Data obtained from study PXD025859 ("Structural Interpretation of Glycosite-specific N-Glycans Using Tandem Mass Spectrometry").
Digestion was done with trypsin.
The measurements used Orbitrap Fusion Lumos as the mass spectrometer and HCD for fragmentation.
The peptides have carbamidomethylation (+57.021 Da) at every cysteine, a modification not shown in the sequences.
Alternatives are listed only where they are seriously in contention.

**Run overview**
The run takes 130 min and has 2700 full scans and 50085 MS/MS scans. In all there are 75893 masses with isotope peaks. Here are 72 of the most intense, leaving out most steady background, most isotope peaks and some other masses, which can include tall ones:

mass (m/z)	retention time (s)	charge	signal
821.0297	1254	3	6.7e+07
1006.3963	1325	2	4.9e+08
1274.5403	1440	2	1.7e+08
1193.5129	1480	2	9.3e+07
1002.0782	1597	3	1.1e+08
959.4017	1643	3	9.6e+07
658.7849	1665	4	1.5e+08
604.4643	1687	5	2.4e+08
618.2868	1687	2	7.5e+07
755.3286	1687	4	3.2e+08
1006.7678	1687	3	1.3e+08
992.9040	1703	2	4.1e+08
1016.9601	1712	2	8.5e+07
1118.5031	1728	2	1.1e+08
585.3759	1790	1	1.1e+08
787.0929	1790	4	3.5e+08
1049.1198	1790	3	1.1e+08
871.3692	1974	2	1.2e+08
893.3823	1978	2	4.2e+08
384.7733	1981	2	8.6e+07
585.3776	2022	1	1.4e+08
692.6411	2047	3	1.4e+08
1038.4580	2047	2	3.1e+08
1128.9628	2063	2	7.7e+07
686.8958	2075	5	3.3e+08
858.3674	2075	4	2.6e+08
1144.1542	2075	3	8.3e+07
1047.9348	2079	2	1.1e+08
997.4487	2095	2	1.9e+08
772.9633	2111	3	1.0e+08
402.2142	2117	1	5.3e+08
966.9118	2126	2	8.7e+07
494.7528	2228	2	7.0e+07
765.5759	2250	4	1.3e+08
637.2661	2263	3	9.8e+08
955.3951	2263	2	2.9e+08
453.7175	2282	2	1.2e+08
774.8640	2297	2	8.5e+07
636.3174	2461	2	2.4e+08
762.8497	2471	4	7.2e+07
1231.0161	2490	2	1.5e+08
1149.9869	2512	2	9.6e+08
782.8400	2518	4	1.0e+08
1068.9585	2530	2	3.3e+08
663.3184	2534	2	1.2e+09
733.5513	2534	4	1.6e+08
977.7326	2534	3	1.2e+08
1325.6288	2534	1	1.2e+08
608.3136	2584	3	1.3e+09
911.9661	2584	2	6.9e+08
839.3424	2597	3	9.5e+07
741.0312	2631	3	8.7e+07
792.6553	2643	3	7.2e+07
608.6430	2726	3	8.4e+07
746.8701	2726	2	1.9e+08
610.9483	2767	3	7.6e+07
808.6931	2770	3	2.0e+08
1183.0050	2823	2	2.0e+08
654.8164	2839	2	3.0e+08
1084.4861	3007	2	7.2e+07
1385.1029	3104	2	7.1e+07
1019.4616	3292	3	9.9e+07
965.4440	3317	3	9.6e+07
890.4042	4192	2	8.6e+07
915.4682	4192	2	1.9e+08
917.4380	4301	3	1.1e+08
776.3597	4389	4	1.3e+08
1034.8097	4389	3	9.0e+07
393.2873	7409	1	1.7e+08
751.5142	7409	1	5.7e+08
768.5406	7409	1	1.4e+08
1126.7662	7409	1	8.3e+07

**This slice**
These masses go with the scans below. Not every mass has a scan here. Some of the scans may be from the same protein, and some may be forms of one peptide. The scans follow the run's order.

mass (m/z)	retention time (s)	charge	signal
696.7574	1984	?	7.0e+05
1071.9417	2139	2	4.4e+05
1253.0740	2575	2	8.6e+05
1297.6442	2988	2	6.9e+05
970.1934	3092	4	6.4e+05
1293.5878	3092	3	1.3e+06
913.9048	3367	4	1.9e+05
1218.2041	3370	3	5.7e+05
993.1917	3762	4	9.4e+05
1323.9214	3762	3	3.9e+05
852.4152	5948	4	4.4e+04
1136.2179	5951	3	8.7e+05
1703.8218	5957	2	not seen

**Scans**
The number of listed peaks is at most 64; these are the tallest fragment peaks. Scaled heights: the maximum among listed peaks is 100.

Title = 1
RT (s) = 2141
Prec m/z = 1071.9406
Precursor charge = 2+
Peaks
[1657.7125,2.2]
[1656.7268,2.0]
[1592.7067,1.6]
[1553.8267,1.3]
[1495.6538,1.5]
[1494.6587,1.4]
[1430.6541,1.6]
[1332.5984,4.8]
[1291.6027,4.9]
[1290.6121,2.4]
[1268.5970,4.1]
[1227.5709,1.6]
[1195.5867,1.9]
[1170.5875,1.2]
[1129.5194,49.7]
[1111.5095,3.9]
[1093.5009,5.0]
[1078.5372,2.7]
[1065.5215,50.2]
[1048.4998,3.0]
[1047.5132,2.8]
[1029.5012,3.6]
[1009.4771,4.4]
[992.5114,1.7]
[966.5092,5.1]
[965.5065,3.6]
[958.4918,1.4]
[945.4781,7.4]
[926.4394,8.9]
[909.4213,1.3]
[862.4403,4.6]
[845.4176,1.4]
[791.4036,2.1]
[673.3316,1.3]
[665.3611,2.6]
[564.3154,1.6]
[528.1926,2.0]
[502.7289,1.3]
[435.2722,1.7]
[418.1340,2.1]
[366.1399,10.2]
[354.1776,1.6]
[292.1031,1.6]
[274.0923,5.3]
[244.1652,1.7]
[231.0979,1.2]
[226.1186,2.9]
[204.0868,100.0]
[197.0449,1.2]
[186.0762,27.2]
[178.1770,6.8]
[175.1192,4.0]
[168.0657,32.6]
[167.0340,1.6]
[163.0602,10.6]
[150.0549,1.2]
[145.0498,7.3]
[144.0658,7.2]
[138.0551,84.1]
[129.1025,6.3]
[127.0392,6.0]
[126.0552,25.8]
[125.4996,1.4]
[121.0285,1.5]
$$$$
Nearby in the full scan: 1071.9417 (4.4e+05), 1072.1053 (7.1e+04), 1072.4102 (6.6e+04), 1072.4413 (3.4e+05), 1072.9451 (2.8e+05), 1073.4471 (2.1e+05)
Assigned peaks:
175.1192 → y1
435.2722 → y3
564.3154 → y4
665.3611 → y5
138.0551 → ox HexNAc fragment
144.0658 → ox HexNAc fragment
168.0657 → ox HexNAc-2H2O
186.0762 → ox HexNAc-H2O
204.0868 → ox HexNAc
366.1399 → ox HexHexNAc
528.1926 → ox Hex2HexNAc
926.4394 → Y0
1129.5194 → Y1
1332.5984 → Y2
1494.6587 → Y3
1656.7268 → Y4
231.0979 → int. TE
1495.6538 → Y3 13C
Proposed peptide: NM[Oxidation]TEIFR with an N-glycan of about 1216 Da, composition not settled (90%)

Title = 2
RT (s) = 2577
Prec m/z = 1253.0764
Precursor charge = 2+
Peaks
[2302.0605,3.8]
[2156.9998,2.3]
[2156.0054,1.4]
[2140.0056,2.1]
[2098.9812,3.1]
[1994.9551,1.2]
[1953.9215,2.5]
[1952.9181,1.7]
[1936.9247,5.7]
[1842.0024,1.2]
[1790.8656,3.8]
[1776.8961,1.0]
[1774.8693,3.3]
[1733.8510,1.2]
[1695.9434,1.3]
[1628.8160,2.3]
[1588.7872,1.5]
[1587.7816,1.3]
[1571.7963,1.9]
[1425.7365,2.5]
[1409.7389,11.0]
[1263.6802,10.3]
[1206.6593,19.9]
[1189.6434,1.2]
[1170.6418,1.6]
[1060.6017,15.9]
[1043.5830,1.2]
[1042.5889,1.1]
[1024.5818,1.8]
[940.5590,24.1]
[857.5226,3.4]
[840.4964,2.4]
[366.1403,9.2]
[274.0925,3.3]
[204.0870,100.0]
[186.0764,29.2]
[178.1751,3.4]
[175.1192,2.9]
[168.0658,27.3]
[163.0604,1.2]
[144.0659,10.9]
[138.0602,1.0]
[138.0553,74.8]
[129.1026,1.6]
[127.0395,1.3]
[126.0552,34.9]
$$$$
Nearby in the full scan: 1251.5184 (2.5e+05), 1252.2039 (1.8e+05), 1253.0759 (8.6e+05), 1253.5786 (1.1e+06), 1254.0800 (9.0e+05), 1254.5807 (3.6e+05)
Assigned peaks: none
Proposed peptide: not identified

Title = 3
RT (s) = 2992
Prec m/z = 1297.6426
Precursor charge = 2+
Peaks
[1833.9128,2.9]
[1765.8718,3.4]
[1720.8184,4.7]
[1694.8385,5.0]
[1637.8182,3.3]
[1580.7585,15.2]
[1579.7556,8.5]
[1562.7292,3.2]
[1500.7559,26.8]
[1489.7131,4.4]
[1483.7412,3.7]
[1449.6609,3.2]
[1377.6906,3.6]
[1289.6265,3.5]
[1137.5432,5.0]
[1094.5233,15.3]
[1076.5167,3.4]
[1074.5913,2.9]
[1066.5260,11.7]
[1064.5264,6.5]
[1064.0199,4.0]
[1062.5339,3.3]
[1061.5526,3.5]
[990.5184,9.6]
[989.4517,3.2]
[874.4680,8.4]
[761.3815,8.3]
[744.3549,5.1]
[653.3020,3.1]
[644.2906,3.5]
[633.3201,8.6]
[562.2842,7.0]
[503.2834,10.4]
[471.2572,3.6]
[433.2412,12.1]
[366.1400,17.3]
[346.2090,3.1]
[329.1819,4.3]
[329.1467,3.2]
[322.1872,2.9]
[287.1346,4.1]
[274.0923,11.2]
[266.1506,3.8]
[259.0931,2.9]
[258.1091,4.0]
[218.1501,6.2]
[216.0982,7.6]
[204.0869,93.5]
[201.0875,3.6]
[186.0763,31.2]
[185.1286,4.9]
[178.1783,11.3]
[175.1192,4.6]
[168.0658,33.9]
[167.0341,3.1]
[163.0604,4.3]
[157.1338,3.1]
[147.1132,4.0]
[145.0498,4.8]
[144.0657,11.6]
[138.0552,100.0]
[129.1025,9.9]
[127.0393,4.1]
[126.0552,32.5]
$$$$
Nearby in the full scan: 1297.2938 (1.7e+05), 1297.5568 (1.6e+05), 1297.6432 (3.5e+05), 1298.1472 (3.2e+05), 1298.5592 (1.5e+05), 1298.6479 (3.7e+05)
Assigned peaks:
147.1132 → y1
218.1501 → y2
346.2090 → y3
433.2412 → y4
562.2842 → y5
633.3201 → y6
761.3815 → y7
874.4680 → y8
1500.7559 → y14
1637.8182 → y15
1694.8385 → y16
1765.8718 → y17
185.1286 → b2
471.2572 → b5
1094.5233 → b12
1449.6609 → b15
1720.8184 → b18
1833.9128 → b19
129.1025 → y1-H2O
329.1819 → y3-NH3
744.3549 → y7-NH3
1483.7412 → y14-NH3
1076.5167 → b12-H2O
157.1338 → a2
1066.5260 → a12
258.1091 → int. AGE
287.1346 → int. SQA
329.1467 → int. QAE
Proposed peptide: ALSQAGEATAGHPEEATVIQAESQAK (99%)

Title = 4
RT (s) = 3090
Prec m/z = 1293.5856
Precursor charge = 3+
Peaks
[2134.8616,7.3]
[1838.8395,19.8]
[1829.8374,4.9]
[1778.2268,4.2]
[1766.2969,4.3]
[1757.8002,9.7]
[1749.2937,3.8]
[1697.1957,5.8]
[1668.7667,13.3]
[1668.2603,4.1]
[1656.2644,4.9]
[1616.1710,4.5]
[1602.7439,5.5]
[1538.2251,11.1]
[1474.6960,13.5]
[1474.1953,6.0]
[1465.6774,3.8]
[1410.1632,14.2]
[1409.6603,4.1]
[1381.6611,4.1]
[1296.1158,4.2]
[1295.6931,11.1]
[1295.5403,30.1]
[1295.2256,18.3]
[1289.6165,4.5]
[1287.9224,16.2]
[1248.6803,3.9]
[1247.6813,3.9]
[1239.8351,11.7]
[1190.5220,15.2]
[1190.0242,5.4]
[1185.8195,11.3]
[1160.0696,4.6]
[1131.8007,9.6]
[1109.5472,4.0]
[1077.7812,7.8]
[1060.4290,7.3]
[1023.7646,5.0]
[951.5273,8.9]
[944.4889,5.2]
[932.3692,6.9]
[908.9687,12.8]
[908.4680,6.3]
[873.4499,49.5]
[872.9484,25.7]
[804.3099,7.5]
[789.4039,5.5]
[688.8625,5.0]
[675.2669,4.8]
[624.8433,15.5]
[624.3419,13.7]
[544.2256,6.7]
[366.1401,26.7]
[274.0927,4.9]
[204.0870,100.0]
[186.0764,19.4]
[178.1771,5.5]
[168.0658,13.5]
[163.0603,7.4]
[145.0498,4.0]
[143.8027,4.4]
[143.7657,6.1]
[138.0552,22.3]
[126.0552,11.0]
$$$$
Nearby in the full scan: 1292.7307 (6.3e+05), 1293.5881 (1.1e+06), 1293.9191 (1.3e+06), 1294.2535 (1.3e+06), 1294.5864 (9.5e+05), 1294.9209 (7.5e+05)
Assigned peaks:
951.5273 → y9
1248.6803 → y12
624.8433 → y12++
789.4039 → y15++
873.4499 → y17++
908.9687 → y18++
944.4889 → y19++
1109.5472 → y23++
1160.0696 → y24++
1381.6611 → y29++
1410.1632 → y30++
1474.1953 → y31++
1538.2251 → y33++
1602.7439 → y34++
1668.2603 → y35++
544.2256 → b5
675.2669 → b6
804.3099 → b7
932.3692 → b9
1060.4290 → b10
1465.6774 → y31-NH3++
1287.9224 → p-NH3+++
1474.6960 → y31++ 13C
1668.7667 → y35++ 13C
Proposed peptide: AEDEVMEGAQGGEDAATGDSAAAPAAEEPQ[Deamidated]APAENAPKPK (60%)

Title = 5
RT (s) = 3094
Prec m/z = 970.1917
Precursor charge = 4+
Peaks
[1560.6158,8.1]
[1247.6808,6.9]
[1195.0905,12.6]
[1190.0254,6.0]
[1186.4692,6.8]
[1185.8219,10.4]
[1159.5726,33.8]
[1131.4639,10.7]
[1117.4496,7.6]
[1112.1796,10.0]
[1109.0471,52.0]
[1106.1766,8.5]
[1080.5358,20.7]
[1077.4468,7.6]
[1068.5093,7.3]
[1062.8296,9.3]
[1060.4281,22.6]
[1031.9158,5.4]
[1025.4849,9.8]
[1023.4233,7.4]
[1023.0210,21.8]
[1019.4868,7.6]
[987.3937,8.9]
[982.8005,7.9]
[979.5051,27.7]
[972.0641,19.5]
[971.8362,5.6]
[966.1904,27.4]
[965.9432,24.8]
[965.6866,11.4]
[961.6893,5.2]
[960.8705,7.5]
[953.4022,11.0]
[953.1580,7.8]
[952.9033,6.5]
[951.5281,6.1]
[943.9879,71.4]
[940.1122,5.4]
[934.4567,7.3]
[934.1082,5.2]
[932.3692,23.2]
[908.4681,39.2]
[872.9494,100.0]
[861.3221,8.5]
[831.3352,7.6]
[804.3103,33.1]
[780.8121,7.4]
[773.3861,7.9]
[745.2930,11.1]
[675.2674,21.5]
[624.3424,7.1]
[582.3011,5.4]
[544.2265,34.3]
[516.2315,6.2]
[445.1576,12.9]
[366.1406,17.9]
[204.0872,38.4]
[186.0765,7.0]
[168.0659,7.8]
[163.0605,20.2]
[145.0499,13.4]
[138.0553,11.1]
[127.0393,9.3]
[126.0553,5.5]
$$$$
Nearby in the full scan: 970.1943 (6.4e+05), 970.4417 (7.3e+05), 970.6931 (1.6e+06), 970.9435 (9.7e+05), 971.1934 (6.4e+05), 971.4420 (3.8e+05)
Assigned peaks:
951.5281 → y9
1247.6808 → y12
624.3424 → y12++
872.9494 → y17++
582.3011 → y17+++
908.4681 → y18++
943.9879 → y19++
979.5051 → y20++
1023.0210 → y21++
1080.5358 → y22++
1109.0471 → y23++
1159.5726 → y24++
773.3861 → y24+++
1195.0905 → y25++
940.1122 → y30+++
982.8005 → y31+++
1025.4849 → y33+++
1112.1796 → y35+++
445.1576 → b4
544.2265 → b5
675.2674 → b6
804.3103 → b7
932.3692 → b9
1060.4281 → b10
1117.4496 → b11
1560.6158 → b16
516.2315 → a5
965.6866 → p-H2O++++
965.9432 → p-NH3++++
966.1904 → p-NH3++++ 13C
Proposed peptide: AEDEVMEGAQGGEDAATGDSAAAPAAEEPQAPAENAPKPK (90%)

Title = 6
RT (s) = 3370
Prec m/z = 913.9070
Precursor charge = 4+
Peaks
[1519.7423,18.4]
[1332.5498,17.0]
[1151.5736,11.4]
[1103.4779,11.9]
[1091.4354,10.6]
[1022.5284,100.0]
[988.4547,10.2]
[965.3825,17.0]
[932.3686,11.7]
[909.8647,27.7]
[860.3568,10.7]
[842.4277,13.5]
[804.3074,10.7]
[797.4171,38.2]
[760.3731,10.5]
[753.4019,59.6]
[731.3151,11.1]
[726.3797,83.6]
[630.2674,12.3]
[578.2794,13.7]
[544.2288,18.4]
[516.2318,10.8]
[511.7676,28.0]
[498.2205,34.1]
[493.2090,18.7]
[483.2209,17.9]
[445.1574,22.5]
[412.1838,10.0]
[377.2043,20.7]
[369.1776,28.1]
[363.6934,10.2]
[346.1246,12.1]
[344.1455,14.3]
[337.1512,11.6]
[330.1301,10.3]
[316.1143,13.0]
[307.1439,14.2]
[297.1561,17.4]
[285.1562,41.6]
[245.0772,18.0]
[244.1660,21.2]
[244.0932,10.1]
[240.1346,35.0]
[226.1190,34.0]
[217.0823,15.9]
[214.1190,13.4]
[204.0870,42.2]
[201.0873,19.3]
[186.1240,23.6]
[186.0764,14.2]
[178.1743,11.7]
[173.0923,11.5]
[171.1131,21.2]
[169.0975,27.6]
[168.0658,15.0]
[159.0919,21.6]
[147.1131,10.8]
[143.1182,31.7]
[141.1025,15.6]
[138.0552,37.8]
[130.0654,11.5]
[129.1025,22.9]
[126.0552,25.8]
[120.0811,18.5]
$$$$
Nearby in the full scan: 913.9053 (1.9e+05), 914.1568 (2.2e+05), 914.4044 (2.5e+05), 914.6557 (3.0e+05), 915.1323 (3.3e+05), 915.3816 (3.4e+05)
Compared with scan 5, this peptide measures about 225.14 Da lighter. Shared peaks include scan 5's b4, b5, b7 and b9. Shifted by that mass, divided by the ion's charge: that scan's y9 to 726.3797 (y7 here), y12 to 1022.5284 (y10 here), y12++ to 511.7676 (y10++ here), y17++ to 760.3731 (y15++ here).
Assigned peaks:
147.1131 → y1
244.1660 → y2
726.3797 → y7
363.6934 → y7++
797.4171 → y8
1022.5284 → y10
511.7676 → y10++
1151.5736 → y11
1519.7423 → y15
760.3731 → y15++
201.0873 → b2
316.1143 → b3
445.1574 → b4
544.2288 → b5
804.3074 → b7
932.3686 → b9
129.1025 → y1-H2O
173.0923 → a2
516.2318 → a5
214.1190 → int. AAA
240.1346 → int. AAP
244.0932 → int. GGE
297.1561 → int. PQA
330.1301 → int. AEE
344.1455 → int. DEV
369.1776 → int. PAAE
412.1838 → int. PAEN
483.2209 → int. PAENA
498.2205 → int. PAAEE
Proposed peptide: AEDEVMEGAQGGEDAATGDSAAAPAAEEPQAPAENAPK (90%)

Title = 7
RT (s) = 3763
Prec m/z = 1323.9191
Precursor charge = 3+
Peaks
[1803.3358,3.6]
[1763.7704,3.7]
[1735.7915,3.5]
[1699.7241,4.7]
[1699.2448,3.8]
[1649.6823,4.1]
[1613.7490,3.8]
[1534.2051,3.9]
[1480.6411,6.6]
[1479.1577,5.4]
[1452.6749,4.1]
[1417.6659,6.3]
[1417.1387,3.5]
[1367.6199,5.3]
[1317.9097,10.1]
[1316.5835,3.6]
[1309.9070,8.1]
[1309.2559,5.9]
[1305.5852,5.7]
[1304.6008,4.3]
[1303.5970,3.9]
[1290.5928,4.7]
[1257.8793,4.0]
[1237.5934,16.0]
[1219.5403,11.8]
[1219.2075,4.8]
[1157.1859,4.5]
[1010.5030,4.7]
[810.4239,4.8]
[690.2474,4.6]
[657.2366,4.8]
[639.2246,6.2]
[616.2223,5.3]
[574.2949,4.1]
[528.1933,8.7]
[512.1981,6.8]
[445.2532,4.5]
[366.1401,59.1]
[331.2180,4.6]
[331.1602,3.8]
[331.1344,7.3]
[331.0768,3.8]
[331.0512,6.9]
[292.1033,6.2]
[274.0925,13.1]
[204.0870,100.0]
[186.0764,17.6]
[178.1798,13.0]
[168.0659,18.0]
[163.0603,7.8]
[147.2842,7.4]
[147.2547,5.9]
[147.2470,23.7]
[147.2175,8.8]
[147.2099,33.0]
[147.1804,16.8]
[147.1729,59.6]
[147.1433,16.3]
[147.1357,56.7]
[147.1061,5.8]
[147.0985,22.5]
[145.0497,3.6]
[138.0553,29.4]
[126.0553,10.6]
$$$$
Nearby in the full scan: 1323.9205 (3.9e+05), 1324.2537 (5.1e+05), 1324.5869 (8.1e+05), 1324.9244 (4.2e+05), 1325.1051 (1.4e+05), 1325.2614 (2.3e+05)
Assigned peaks:
445.2532 → y4
574.2949 → y5
810.4239 → y7
1010.5030 → y9
1303.5970 → y22++
1367.6199 → y23++
1452.6749 → y25++
1534.2051 → y26++
1219.2075 → y32+++
616.2223 → b6
1763.7704 → b16-NH3
1317.9097 → p-H2O+++
1219.5403 → y32+++ 13C
Proposed peptide: AQDADDESAYAVQYRPEAEEYTEQAEAEHVEAAQR (90%)

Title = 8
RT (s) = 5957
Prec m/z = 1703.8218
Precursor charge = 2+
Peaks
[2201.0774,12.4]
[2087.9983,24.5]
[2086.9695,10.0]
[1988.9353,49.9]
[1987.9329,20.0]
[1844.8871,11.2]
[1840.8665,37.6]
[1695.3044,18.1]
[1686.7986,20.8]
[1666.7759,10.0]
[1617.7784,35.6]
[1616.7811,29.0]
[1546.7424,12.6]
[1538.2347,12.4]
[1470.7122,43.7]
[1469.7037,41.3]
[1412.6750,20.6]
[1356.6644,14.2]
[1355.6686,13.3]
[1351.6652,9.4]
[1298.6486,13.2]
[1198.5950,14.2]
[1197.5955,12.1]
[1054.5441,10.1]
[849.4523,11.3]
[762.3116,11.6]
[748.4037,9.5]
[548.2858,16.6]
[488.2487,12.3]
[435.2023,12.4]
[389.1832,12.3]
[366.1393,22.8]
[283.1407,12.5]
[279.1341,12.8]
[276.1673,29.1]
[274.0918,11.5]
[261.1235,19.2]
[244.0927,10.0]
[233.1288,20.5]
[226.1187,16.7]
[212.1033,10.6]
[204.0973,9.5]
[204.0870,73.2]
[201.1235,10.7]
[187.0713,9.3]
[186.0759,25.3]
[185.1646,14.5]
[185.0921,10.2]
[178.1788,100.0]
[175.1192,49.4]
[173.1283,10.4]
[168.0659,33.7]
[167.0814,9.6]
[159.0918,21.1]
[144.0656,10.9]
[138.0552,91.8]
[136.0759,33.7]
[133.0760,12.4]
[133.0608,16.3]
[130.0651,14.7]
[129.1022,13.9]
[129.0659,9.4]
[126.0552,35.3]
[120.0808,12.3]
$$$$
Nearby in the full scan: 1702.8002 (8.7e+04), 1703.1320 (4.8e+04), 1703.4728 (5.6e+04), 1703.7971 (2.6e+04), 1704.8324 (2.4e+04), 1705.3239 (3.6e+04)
Assigned peaks:
175.1192 → y1
435.2023 → y3
548.2858 → y4
748.4037 → y6
849.4523 → y7
1197.5955 → y11
1298.6486 → y12
1355.6686 → y13
1412.6750 → y14
1469.7037 → y15
1616.7811 → y16
1840.8665 → y18
1987.9329 → y19
1351.6652 → y26++
201.1235 → b2
762.3116 → b7
1686.7986 → b15-NH3
173.1283 → a2
1695.3044 → p-NH3++
120.0808 → F immonium
1198.5950 → y11 13C
1356.6644 → y13 13C
1470.7122 → y15 13C
1617.7784 → y16 13C
Proposed peptide: LSDQCTGLQGFLVFHSFGGGTGSGFTSLLMER (99%)

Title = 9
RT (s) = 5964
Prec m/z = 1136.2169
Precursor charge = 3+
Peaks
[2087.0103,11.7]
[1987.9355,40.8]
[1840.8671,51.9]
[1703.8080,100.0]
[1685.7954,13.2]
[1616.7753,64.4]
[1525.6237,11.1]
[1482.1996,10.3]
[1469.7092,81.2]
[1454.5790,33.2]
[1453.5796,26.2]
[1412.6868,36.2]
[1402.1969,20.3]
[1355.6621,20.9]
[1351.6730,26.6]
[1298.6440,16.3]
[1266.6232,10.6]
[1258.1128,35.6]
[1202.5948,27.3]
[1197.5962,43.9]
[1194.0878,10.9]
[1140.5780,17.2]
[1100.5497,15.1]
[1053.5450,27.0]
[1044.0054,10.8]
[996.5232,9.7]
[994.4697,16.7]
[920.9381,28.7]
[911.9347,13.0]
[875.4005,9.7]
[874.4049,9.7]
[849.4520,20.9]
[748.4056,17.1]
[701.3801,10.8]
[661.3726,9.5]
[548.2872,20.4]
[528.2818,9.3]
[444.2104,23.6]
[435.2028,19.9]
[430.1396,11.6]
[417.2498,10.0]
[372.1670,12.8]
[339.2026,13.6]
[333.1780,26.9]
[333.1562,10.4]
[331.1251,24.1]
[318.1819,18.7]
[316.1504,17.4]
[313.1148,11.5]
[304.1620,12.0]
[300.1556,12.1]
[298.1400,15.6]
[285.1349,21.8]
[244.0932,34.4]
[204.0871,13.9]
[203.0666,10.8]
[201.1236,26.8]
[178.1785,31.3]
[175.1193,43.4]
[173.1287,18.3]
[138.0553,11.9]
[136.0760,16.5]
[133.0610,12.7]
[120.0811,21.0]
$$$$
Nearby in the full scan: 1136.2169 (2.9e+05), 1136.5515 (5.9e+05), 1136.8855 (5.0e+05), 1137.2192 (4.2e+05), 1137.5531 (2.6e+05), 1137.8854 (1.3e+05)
The same neutral mass as scan 8, in a different charge state and at about the same time. Shared peaks include scan 8's y12, y13, y14, y15, y16, y18, y19 and y26++.
Assigned peaks:
175.1193 → y1
304.1620 → y2
435.2028 → y3
548.2872 → y4
661.3726 → y5
748.4056 → y6
849.4520 → y7
996.5232 → y8
1053.5450 → y9
1140.5780 → y10
1197.5962 → y11
1298.6440 → y12
1355.6621 → y13
1412.6868 → y14
1469.7092 → y15
1616.7753 → y16
1840.8671 → y18
920.9381 → y18++
1987.9355 → y19
994.4697 → y19++
2087.0103 → y20
1044.0054 → y20++
1100.5497 → y21++
1202.5948 → y23++
1266.6232 → y24++
1351.6730 → y26++
1402.1969 → y27++
201.1236 → b2
316.1504 → b3
444.2104 → b4
875.4005 → b8
911.9347 → y18-H2O++
1194.0878 → y23-NH3++
1258.1128 → y24-NH3++
298.1400 → b3-H2O
173.1287 → a2
1703.8080 → p++
203.0666 → int. SD
244.0932 → int. DQ
285.1349 → int. FH
313.1148 → int. SDQ-H2O
318.1819 → int. GFL
331.1251 → int. SDQ
333.1562 → int. QGF
372.1670 → int. FHS
417.2498 → int. GFLV
120.0811 → F immonium
Proposed peptide: LSDQCTGLQGFLVFHSFGGGTGSGFTSLLMER (99%)

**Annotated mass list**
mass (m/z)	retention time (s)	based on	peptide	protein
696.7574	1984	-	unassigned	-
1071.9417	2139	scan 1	NM[Oxidation]TEIFR carrying about 1216 Da of N-glycan of unsettled composition	Adgrb1
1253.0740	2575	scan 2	unassigned	-
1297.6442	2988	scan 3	ALSQAGEATAGHPEEATVIQAESQAK	Akap5
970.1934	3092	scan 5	AEDEVMEGAQGGEDAATGDSAAAPAAEEPQAPAENAPKPK	Nap1l5
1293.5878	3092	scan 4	AEDEVMEGAQGGEDAATGDSAAAPAAEEPQ[Deamidated]APAENAPKPK (uncertain)	Nap1l5, if the peptide is right
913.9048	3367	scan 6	AEDEVMEGAQGGEDAATGDSAAAPAAEEPQAPAENAPK	Nap1l5
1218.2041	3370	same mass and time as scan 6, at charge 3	AEDEVMEGAQGGEDAATGDSAAAPAAEEPQAPAENAPK	Nap1l5
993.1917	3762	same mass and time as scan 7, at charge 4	AQDADDESAYAVQYRPEAEEYTEQAEAEHVEAAQR	Apba1
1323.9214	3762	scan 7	AQDADDESAYAVQYRPEAEEYTEQAEAEHVEAAQR	Apba1
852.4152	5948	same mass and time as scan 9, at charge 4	LSDQCTGLQGFLVFHSFGGGTGSGFTSLLMER	Tuba4a
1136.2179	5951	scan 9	LSDQCTGLQGFLVFHSFGGGTGSGFTSLLMER	Tuba4a
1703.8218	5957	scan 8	LSDQCTGLQGFLVFHSFGGGTGSGFTSLLMER	Tuba4a

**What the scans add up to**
- Scans 5 and 6: 2 peptides of Nucleosome assembly protein 1-like 5 (Nap1l5, Q9JJF0). These scans cover residues 14-53 of its 156 residues. Scan 4 may belong here too.